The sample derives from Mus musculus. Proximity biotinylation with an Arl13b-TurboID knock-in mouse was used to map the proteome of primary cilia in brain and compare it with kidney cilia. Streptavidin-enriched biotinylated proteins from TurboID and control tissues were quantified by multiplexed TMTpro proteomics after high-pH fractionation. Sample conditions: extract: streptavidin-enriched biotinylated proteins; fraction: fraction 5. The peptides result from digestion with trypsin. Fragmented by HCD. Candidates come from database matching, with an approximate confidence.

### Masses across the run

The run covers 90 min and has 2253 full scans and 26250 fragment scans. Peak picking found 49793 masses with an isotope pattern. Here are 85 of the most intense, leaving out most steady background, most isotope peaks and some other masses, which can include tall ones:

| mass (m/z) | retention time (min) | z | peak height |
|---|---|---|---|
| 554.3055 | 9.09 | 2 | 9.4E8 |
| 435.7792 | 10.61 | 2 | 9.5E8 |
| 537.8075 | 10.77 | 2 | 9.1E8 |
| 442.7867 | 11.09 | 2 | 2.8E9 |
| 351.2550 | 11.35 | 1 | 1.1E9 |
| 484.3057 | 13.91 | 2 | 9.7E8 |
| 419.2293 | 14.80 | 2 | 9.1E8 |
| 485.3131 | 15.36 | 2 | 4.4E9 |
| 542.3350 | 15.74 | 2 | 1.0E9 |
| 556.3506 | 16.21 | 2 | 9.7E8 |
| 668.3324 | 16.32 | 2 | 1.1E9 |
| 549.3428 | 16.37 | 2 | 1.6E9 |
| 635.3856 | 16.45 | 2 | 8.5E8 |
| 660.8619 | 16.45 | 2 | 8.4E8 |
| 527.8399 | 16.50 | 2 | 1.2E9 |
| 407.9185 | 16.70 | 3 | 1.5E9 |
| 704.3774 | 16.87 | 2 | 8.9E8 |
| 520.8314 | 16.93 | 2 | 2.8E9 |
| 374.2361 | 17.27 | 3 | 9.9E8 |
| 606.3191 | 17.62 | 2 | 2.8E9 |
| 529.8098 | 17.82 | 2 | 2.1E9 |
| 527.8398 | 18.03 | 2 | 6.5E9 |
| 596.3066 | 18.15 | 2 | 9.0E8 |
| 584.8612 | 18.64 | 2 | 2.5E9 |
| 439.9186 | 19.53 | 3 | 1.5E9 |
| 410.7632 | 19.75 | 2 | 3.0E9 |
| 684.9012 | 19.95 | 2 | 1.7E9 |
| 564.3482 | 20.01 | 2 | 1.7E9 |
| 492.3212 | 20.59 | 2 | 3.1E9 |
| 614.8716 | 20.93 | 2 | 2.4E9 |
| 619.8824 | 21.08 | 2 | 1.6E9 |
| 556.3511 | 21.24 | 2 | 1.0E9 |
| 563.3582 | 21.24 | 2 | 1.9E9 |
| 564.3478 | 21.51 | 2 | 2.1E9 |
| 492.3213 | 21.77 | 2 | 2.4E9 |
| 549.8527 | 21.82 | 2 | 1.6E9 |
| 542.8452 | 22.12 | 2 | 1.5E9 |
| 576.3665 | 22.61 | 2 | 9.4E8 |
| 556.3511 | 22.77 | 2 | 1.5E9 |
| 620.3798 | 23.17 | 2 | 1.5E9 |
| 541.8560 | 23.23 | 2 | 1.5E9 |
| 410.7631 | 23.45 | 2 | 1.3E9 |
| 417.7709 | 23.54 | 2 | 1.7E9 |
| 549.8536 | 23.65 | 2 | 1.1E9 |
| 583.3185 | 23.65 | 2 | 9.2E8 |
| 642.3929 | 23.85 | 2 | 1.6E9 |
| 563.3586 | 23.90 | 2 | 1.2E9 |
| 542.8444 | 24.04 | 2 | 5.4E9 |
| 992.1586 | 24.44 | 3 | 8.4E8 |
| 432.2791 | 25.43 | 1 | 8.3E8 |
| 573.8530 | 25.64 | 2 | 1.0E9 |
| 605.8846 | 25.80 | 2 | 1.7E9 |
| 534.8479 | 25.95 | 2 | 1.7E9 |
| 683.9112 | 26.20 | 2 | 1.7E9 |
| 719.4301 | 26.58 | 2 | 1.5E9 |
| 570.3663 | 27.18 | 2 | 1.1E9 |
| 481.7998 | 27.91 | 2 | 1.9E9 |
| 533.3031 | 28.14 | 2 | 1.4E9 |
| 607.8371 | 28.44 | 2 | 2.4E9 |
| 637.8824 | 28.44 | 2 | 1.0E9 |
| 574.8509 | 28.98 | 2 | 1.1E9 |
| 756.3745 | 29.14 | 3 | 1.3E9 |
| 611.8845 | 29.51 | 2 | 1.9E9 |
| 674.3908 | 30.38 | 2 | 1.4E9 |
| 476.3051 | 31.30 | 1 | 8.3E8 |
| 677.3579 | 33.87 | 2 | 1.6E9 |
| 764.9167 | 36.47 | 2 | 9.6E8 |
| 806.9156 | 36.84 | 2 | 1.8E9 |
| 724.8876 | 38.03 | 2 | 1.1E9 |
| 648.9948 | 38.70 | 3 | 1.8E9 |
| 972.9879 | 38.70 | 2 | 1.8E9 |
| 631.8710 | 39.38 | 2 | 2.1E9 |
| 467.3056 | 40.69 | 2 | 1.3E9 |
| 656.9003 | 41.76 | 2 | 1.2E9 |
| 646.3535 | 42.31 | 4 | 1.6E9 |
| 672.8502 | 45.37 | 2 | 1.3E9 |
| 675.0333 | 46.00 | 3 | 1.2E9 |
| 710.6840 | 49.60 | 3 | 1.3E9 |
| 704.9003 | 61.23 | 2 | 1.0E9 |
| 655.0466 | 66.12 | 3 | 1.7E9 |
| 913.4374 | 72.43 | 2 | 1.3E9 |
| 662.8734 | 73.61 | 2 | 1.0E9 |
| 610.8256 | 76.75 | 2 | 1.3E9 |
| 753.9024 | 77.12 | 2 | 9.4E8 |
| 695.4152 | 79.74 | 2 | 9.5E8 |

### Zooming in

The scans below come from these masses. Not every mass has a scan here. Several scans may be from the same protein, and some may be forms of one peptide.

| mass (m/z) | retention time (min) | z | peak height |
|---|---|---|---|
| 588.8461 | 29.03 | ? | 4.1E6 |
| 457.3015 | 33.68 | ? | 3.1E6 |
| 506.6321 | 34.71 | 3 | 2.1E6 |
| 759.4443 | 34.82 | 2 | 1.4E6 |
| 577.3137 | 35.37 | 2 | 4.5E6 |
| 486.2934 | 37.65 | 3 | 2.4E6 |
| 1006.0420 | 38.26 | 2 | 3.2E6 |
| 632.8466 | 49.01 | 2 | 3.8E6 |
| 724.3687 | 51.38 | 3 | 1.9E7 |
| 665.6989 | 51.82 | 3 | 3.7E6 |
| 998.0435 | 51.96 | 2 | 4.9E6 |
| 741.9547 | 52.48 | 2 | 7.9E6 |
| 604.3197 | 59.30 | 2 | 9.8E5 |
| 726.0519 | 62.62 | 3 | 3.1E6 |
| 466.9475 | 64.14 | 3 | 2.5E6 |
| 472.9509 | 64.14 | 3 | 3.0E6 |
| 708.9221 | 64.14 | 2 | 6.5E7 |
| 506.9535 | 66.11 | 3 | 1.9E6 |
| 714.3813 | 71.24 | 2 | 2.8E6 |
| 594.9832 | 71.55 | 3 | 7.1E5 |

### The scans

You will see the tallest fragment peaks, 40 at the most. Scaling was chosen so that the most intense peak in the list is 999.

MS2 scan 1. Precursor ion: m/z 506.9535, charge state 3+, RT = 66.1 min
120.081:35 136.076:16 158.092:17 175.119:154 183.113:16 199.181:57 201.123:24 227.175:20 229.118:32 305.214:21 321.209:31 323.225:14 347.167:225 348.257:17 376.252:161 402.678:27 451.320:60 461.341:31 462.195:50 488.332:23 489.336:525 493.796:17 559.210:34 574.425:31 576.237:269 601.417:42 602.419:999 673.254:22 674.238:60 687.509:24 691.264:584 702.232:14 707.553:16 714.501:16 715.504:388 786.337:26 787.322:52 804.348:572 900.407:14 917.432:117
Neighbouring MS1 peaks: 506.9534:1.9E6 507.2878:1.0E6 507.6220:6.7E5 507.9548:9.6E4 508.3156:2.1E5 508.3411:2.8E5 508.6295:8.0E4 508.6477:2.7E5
Ranked matches:
  [TMTpro]-AILILDNDGDR (confidence 0.99)
Protein: Coatomer subunit zeta-1 (Copz1, P61924)
Fragment matches:
158.09,y1-NH3
175.12,y1
199.18,internal-IL-CO
201.12,internal-LD-CO
227.18,internal-IL
229.12,internal-LD
305.21,tag ion
347.17,y3
348.26,a1
376.25,b1
402.68,y7++
461.34,a2
462.20,y4
489.34,b2
559.21,y5-NH3
574.43,a3
576.24,y5
602.42,b3
673.25,y6-H2O
674.24,y6-NH3
687.51,a4
691.26,y6
715.50,b4
786.34,y7-H2O
787.32,y7-NH3
804.35,y7
900.41,y8-NH3
917.43,y8

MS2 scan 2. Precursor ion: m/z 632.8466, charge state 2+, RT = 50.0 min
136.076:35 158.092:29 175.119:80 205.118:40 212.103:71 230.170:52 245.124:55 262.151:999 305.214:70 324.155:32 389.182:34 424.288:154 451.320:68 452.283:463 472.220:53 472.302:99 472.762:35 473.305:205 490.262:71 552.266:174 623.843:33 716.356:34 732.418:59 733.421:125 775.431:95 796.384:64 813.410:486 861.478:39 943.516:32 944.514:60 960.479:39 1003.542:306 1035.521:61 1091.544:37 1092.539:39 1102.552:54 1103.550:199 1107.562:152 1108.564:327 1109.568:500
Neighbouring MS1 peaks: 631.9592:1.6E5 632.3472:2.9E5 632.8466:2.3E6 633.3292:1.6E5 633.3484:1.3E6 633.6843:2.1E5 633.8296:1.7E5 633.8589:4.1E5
Ranked matches:
  [TMTpro]-FPPELDSR (confidence 0.99)
Protein: Golgin subfamily A member 7B (GOLGA7B, Q9D428)
Fragment matches:
158.09,y1-NH3
175.12,y1
245.12,y2-NH3
262.15,y2
305.21,tag ion
324.16,internal-PPE
424.29,a1
452.28,b1
490.26,y4
552.27,internal-PPELD
623.84,precursor-H2O++
716.36,y6
775.43,b4
796.38,y7-NH3
813.41,y7
1003.54,b6

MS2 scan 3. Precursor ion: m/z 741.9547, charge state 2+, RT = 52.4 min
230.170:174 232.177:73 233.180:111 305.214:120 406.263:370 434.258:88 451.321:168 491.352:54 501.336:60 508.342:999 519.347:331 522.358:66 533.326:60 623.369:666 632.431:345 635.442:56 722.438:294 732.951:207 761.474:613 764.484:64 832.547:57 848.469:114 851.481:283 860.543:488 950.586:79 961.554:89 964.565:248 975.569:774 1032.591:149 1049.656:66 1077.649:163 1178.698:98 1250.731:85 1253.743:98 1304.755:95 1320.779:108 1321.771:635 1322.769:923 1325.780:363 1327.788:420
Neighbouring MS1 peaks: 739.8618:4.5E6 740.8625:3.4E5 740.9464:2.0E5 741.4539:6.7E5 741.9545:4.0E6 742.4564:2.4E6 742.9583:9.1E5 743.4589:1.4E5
Ranked matches:
  [TMTpro]-EVSVELAK[TMTpro] (confidence 0.90)
Protein: Telomere length regulation protein TEL2 homolog (Telo2, Q9DC40)
Fragment matches:
305.21,tag ion
406.26,a1
434.26,b1
451.32,y1
522.36,y2
533.33,b2
635.44,y3
732.95,precursor-H2O++
764.48,y4
848.47,b5
950.59,y6
961.55,b6
1032.59,b7
1049.66,y7

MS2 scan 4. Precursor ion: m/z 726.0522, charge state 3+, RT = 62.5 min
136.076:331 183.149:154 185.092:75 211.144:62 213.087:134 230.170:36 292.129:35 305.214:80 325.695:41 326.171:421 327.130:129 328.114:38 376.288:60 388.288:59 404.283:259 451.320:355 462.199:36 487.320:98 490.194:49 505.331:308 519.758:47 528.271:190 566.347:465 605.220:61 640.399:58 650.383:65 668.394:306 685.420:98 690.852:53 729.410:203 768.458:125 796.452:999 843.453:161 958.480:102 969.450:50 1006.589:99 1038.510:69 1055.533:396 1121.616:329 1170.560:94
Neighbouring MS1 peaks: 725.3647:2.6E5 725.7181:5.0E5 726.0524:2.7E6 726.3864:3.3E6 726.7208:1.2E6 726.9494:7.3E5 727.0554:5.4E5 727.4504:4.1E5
Ranked matches:
  [TMTpro]-VTYQPLDPDNYDK[TMTpro] (confidence 0.99)
Protein: 6-phosphofructo-2-kinase/fructose-2,6-bisphosphatase 2 (Q8CDS6)
Fragment matches:
136.08,Y immonium
183.15,internal-PL-CO
185.09,internal-DP-CO
211.14,internal-PL
213.09,internal-DP
292.13,internal-YQ
305.21,tag ion
326.17,internal-PLD
327.13,internal-PDN
328.11,internal-DPD
376.29,a1
404.28,b1
451.32,y1
487.32,b2-H2O
490.19,internal-PDNY
505.33,b2
519.76,y6-NH3++
528.27,y6++
566.35,y2
605.22,internal-PDNYD
640.40,a3
650.38,b3-H2O
668.39,b3
690.85,y9++
729.41,y3
768.46,a4
796.45,b4
843.45,y4
958.48,y5
1006.59,b6
1038.51,y6-NH3
1055.53,y6
1121.62,b7
1170.56,y7

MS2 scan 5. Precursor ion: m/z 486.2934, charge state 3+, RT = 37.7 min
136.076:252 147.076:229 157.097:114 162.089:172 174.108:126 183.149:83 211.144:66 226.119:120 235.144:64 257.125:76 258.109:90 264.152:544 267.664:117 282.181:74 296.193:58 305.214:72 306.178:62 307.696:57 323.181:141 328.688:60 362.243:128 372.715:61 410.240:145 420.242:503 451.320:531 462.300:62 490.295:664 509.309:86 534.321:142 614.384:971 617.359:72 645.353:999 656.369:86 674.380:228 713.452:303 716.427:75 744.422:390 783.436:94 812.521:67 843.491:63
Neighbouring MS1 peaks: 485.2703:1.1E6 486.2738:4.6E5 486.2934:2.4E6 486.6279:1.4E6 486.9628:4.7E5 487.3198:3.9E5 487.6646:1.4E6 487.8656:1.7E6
Ranked matches:
  [TMTpro]-DPQVVYK[TMTpro] (confidence 0.99)
Protein: Phosphatidate cytidylyltransferase, mitochondrial (Tamm41, Q3TUH1)
Fragment matches:
136.08,Y immonium
226.12,internal-PQ
305.21,tag ion
307.70,y2++
420.24,b1
451.32,y1
614.38,y2
617.36,a3
645.35,b3
713.45,y3
716.43,a4
744.42,b4
812.52,y4
843.49,b5

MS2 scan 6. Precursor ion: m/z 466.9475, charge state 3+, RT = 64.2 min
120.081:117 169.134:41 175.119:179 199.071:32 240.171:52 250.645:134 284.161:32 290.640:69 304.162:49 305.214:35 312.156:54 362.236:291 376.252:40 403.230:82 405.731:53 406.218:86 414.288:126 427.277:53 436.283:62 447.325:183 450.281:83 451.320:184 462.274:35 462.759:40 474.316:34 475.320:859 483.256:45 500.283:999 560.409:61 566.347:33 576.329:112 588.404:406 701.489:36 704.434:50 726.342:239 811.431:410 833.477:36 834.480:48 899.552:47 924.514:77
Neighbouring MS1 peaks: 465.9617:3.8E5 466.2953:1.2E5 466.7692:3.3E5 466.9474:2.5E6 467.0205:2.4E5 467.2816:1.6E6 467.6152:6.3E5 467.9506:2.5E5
Ranked matches:
  [TMTpro]-GLLLT[Dehydrated]DPVER (confidence 0.55)
  [TMTpro]-GLLLTD[Dehydrated]PVER (confidence 0.35)
The peaks do not settle the modification site.
Protein: Golgin subfamily A member 7B (GOLGA7B, Q9D428)
Fragment matches (first sequence):
175.12,y1
199.07,internal-T[Dehydrated]D
250.65,y4++
304.16,y2
305.21,tag ion
312.16,internal-LT[Dehydrated]D
362.24,b1
403.23,y3
406.22,y7++
447.33,a2
462.76,y8++
475.32,b2
483.26,y4-NH3
500.28,y4
560.41,a3
588.40,b3
701.49,b4
811.43,y7
899.55,b6
924.51,y8

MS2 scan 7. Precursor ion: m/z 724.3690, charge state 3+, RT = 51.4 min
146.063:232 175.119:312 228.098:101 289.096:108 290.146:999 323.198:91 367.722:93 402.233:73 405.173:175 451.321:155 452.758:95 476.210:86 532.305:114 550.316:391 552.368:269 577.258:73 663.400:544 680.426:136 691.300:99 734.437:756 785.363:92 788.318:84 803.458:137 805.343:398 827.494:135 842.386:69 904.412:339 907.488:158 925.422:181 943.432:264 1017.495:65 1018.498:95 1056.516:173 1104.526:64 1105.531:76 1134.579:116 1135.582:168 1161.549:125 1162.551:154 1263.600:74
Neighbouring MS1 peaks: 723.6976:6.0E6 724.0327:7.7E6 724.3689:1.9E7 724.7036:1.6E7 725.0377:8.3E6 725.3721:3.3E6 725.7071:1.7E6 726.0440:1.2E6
Ranked matches:
  [TMTpro]-DYSDGTIC[Carbamidomethyl]QFQTK[TMTpro] (confidence 0.99)
Protein: Golgin subfamily A member 7B (GOLGA7B, Q9D428)
Fragment matches:
451.32,y1
552.37,y2
663.40,y3-NH3
680.43,y3
785.36,b4
827.49,y4
842.39,b5
925.42,b6-H2O
943.43,b6
1056.52,b7

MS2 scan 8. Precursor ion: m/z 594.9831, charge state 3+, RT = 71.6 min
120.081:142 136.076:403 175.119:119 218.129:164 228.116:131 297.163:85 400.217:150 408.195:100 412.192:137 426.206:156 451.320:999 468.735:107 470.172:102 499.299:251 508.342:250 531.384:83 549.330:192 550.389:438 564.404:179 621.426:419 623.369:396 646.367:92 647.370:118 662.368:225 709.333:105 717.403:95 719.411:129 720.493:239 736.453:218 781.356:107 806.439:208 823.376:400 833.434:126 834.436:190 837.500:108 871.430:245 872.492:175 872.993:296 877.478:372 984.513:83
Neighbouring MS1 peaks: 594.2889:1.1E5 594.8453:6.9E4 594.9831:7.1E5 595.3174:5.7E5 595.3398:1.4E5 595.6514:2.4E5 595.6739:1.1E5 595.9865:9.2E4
Ranked matches:
  [TMTpro]-DIEHLTGLDFYR (confidence 0.35)
Protein: Autotaxin (Enpp2, Q9R1E6), if the peptide is right
Fragment matches:
120.08,F immonium
136.08,Y immonium
175.12,y1
400.22,b4++
662.37,b3
871.43,y7
984.51,y8

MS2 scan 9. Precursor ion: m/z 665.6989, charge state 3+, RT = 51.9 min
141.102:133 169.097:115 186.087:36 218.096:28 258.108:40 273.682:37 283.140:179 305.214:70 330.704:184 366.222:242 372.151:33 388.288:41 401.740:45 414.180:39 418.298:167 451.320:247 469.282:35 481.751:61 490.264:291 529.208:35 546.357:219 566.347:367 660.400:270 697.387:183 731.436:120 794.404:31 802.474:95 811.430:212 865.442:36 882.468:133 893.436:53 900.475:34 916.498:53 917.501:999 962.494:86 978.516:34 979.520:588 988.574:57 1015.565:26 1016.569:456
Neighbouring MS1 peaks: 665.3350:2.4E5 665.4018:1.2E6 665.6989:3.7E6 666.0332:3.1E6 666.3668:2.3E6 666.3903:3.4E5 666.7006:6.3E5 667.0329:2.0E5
Ranked matches:
  [TMTpro]-LQNAADVPANMDK[TMTpro] (confidence 0.99)
Protein: Cytosolic purine 5'-nucleotidase (Nt5c2, Q3V1L4)
Fragment matches:
141.10,internal-PA-CO
169.10,internal-PA
186.09,internal-NA
258.11,internal-AAD
283.14,internal-PAN
305.21,tag ion
372.15,internal-NAAD
414.18,internal-PANM
418.30,b1
451.32,y1
481.75,y6-NH3++
490.26,y6++
529.21,internal-PANMD
546.36,b2
566.35,y2
660.40,b3
697.39,y3
731.44,b4
794.40,y4-NH3
802.47,b5
811.43,y4
865.44,y5-NH3
882.47,y5
900.48,b6-NH3
917.50,b6
962.49,y6-NH3
979.52,y6
988.57,a7
1016.57,b7

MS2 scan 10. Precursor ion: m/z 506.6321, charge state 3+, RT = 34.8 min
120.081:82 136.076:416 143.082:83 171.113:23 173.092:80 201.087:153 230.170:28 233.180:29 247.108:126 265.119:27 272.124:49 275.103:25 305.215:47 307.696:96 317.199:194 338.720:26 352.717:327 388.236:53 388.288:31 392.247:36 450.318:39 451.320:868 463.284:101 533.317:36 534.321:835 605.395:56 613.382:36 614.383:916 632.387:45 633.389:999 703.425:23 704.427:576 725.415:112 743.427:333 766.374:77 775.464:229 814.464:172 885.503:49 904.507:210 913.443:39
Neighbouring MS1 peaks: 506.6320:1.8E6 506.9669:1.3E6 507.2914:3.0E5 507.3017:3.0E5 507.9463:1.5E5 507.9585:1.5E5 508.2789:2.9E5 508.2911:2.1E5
Ranked matches:
  [TMTpro]-SAAVAAEYK[TMTpro] (confidence 0.99)
Protein: Guanylate cyclase soluble subunit alpha-2 (Gucy1a2, F8VQK3)
Fragment matches:
136.08,Y immonium
143.08,internal-AA
171.11,internal-AV
173.09,internal-AE-CO
201.09,internal-AE
272.12,internal-AAE
305.22,tag ion
307.70,y2++
392.25,b1
451.32,y1
463.28,b2
534.32,b3
605.40,a4
614.38,y2
633.39,b4
704.43,b5
725.42,y3-H2O
743.43,y3
775.46,b6
814.46,y4
885.50,y5
904.51,b7

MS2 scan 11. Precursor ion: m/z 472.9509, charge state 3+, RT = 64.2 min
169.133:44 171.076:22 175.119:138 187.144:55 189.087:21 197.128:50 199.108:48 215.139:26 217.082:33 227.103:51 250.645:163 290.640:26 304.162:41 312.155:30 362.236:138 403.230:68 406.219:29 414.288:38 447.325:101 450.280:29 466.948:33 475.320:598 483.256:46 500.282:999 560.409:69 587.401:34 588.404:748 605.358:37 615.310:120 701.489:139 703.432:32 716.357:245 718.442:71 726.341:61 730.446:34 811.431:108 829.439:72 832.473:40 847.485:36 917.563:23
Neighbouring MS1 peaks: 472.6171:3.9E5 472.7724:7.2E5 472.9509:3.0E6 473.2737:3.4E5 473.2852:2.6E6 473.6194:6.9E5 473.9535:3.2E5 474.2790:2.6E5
Ranked matches:
  [TMTpro]-GLLLTDPVER (confidence 0.99)
Protein: Golgin subfamily A member 7B (GOLGA7B, Q9D428)
Fragment matches:
169.13,internal-PV-CO
175.12,y1
187.14,internal-LT-CO
189.09,internal-TD-CO
197.13,internal-PV
215.14,internal-LT
217.08,internal-TD
250.65,y4++
304.16,y2
312.16,internal-DPV
362.24,b1
403.23,y3
406.22,y7-H2O++
447.33,a2
466.95,precursor-H2O+++
475.32,b2
483.26,y4-NH3
500.28,y4
560.41,a3
588.40,b3
615.31,y5
701.49,b4
716.36,y6
811.43,y7-H2O
829.44,y7
917.56,b6

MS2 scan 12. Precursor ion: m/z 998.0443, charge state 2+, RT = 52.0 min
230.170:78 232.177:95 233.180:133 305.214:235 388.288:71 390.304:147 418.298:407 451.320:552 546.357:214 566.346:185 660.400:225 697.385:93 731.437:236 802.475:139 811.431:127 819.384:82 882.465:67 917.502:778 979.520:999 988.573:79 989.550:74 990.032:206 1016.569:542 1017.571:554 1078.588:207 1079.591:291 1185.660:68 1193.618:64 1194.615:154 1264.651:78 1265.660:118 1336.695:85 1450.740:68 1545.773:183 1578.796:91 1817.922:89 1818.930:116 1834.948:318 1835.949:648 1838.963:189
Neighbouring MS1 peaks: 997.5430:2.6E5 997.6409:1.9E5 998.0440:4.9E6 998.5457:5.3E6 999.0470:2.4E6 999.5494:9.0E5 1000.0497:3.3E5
Same neutral mass as scan 9, at another charge and at about the same time. Shared peaks include scan 9's b6, b7, y1, y2, y3, y4, y5 and y6.
Ranked matches:
  [TMTpro]-LQNAADVPANMDK[TMTpro] (confidence 0.99)
Protein: Cytosolic purine 5'-nucleotidase (Nt5c2, Q3V1L4)
Fragment matches:
305.21,tag ion
390.30,a1
418.30,b1
451.32,y1
546.36,b2
566.35,y2
660.40,b3
697.39,y3
731.44,b4
802.48,b5
811.43,y4
882.47,y5
917.50,b6
979.52,y6
988.57,a7
1016.57,b7
1017.57,b7 M+1
1078.59,y7
1193.62,y8
1264.65,y9
1265.66,y9 M+1

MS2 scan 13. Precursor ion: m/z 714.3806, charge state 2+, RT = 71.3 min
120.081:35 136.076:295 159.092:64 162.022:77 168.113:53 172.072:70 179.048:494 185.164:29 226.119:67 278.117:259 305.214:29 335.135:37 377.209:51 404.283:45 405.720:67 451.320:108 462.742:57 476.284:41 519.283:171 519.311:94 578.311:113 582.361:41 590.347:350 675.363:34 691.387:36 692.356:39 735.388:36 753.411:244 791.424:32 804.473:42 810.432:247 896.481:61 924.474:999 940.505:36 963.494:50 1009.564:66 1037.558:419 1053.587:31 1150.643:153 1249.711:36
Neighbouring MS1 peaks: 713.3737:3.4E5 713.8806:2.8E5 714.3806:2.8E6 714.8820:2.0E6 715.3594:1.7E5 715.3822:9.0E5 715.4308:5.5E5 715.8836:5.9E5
Ranked matches:
  [TMTpro]-VDAYGNLLVC[Carbamidomethyl] (confidence 0.99)
Protein: Cytosolic purine 5'-nucleotidase (Nt5c2, Q3V1L4)
Fragment matches:
136.08,Y immonium
172.07,internal-GN
179.05,y1
278.12,y2
305.21,tag ion
335.14,internal-YGN
404.28,b1
519.31,b2
590.35,b3
753.41,b4
810.43,b5
896.48,a6
924.47,b6
1009.56,a7
1037.56,b7
1150.64,b8
1249.71,b9

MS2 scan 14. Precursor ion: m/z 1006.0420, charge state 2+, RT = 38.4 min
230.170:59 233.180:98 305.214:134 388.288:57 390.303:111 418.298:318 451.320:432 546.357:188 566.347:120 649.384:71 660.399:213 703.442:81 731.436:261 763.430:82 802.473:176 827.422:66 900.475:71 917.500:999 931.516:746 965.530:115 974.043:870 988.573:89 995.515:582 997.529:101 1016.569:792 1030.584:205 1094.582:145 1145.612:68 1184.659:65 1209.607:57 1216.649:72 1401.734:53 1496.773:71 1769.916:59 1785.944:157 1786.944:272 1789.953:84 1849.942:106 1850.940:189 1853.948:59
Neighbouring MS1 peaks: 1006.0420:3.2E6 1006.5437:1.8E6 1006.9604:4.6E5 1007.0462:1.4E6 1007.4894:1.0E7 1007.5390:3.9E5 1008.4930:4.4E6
Against scan 9, this peptide measures about 15.99 Da heavier. Shared peaks include scan 9's b2, b3, b4, b5, b6, b7, y1 and y2. Shifted by that mass: that scan's y4 to 827.42, y6 to 995.52.
Ranked matches:
  [TMTpro]-LQNAADVPANM[Oxidation]DK[TMTpro] (confidence 0.99)
Protein: Cytosolic purine 5'-nucleotidase (Nt5c2, Q3V1L4)
Fragment matches:
305.21,tag ion
390.30,a1
418.30,b1
451.32,y1
546.36,b2
566.35,y2
649.38,y3-CH4SO
660.40,b3
703.44,a4
731.44,b4
763.43,y4-CH4SO
802.47,b5
827.42,y4
900.48,b6-NH3
917.50,b6
931.52,y6-CH4SO
974.04,precursor-CH4SO++
988.57,a7
995.52,y6
997.53,precursor-NH3++
1016.57,b7
1030.58,y7-CH4SO
1094.58,y7
1145.61,y8-CH4SO
1184.66,b9
1209.61,y8
1216.65,y9-CH4SO
1401.73,y11-CH4SO
1496.77,b12-CH4SO

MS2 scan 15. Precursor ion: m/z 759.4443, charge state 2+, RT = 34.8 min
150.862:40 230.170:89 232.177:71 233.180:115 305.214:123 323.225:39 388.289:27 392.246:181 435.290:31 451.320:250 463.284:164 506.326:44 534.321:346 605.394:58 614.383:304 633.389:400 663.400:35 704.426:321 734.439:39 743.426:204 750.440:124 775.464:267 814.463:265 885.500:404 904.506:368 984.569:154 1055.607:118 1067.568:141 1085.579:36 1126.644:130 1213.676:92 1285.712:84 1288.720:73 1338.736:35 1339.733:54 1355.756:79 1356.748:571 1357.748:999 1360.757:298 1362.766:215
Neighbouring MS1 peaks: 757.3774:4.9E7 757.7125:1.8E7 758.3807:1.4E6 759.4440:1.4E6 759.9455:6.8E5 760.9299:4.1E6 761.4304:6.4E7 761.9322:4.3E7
The same neutral mass as scan 10, in a different charge state and at about the same time. Shared peaks include scan 10's b5, b6, b7, y1, y2, y3, y4 and y5.
Ranked matches:
  [TMTpro]-SAAVAAEYK[TMTpro] (confidence 0.99)
Protein: Guanylate cyclase soluble subunit alpha-2 (Gucy1a2, F8VQK3)
Fragment matches:
305.21,tag ion
392.25,b1
435.29,a2
451.32,y1
463.28,b2
506.33,a3
534.32,b3
605.39,a4
614.38,y2
633.39,b4
704.43,b5
743.43,y3
750.44,precursor-H2O++
775.46,b6
814.46,y4
885.50,y5
904.51,b7
984.57,y6
1055.61,y7
1067.57,b8
1126.64,y8

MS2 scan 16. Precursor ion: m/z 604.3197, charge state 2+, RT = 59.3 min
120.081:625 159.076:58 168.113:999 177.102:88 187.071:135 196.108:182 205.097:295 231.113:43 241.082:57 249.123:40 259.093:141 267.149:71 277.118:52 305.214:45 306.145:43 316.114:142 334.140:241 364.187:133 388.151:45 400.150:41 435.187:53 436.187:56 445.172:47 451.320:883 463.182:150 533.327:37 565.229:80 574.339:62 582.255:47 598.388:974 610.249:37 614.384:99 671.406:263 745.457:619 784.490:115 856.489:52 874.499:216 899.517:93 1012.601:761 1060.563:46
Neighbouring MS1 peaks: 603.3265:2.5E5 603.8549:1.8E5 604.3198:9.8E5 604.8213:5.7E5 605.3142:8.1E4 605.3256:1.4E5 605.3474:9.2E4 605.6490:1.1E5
Ranked matches:
  FGEEFFK[TMTpro] (confidence 0.99)
Protein: Guanylate cyclase soluble subunit alpha-2 (Gucy1a2, F8VQK3)
Fragment matches:
120.08,F immonium
159.08,internal-GE-CO
177.10,a2
187.07,internal-GE
205.10,b2
241.08,internal-EE-H2O
249.12,internal-EF-CO
259.09,internal-EE
277.12,internal-EF
305.21,tag ion
306.15,a3
316.11,internal-GEE
334.14,b3
435.19,a4
445.17,b4-H2O
451.32,y1
463.18,b4
582.26,a5
598.39,y2
610.25,b5
745.46,y3
856.49,y4-H2O
874.50,y4
1060.56,y6

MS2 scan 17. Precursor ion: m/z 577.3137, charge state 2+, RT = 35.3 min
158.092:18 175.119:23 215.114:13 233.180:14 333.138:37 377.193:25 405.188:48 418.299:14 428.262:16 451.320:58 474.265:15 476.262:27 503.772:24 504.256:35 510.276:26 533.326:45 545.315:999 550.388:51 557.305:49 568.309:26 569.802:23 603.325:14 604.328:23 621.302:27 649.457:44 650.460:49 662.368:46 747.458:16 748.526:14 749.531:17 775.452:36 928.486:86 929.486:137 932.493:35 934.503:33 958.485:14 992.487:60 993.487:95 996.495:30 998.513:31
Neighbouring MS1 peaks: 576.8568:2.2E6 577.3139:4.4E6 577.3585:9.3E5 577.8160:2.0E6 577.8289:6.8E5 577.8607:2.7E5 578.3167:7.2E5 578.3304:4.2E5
Ranked matches:
  [TMTpro]-LDELM[Oxidation]GR (confidence 0.90)
Protein: Guanylate cyclase soluble subunit alpha-2 (Gucy1a2, F8VQK3)
Fragment matches:
158.09,y1-NH3
175.12,y1
215.11,y2-NH3
418.30,b1
428.26,y4-CH4SO
533.33,b2
545.32,precursor-CH4SO++
557.31,y5-CH4SO
568.31,precursor-H2O++
621.30,y5
662.37,b3
747.46,a4
775.45,b4

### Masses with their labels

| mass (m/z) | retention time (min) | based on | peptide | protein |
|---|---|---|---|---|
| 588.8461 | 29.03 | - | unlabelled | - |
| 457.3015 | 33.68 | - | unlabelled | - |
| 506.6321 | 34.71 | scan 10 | [TMTpro]-SAAVAAEYK[TMTpro] | Gucy1a2 |
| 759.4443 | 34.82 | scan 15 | [TMTpro]-SAAVAAEYK[TMTpro] | Gucy1a2 |
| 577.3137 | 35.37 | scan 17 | [TMTpro]-LDELM[Oxidation]GR | Gucy1a2 |
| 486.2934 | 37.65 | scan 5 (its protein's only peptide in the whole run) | [TMTpro]-DPQVVYK[TMTpro] | Tamm41 (rests on one peptide) |
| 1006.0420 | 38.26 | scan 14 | [TMTpro]-LQNAADVPANM[Oxidation]DK[TMTpro] | Nt5c2 |
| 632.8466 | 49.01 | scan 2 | [TMTpro]-FPPELDSR | GOLGA7B |
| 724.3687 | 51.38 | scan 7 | [TMTpro]-DYSDGTIC[Carbamidomethyl]QFQTK[TMTpro] | GOLGA7B |
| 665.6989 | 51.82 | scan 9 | [TMTpro]-LQNAADVPANMDK[TMTpro] | Nt5c2 |
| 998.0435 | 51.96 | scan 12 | [TMTpro]-LQNAADVPANMDK[TMTpro] | Nt5c2 |
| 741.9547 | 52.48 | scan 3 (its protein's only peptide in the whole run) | [TMTpro]-EVSVELAK[TMTpro] | Telo2 (rests on one peptide) |
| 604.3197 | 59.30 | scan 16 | FGEEFFK[TMTpro] | Gucy1a2 |
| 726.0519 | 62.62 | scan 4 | [TMTpro]-VTYQPLDPDNYDK[TMTpro] | 6-phosphofructo-2-kinase/fructose-2,6-bisphosphatase 2 (Q8CDS6) |
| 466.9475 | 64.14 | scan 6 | [TMTpro]-GLLLT[Dehydrated]DPVER (site uncertain) | GOLGA7B |
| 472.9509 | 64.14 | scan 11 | [TMTpro]-GLLLTDPVER | GOLGA7B |
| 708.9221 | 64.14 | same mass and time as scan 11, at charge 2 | [TMTpro]-GLLLTDPVER | GOLGA7B |
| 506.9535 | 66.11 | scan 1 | [TMTpro]-AILILDNDGDR | Copz1 |
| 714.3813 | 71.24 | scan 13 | [TMTpro]-VDAYGNLLVC[Carbamidomethyl] | Nt5c2 |
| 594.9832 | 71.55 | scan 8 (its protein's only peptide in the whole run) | [TMTpro]-DIEHLTGLDFYR (only a guess) | Enpp2, if the peptide is right (rests on one peptide) |

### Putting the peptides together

- Scans 2, 6, 7 and 11: 3 peptides of Golgin subfamily A member 7B (GOLGA7B, Q9D428). These scans cover residues 26-46 and 118-127 of its 167 residues.
- Scans 9, 12, 13 and 14: 2 peptides of Cytosolic purine 5'-nucleotidase (Nt5c2, Q3V1L4). These scans cover residues 9-21 and 112-121 of its 560 residues.
- Scans 10, 15, 16 and 17: 3 peptides of Guanylate cyclase soluble subunit alpha-2 (Gucy1a2, F8VQK3). These scans cover residues 67-75, 171-177 and 428-434 of its 730 residues.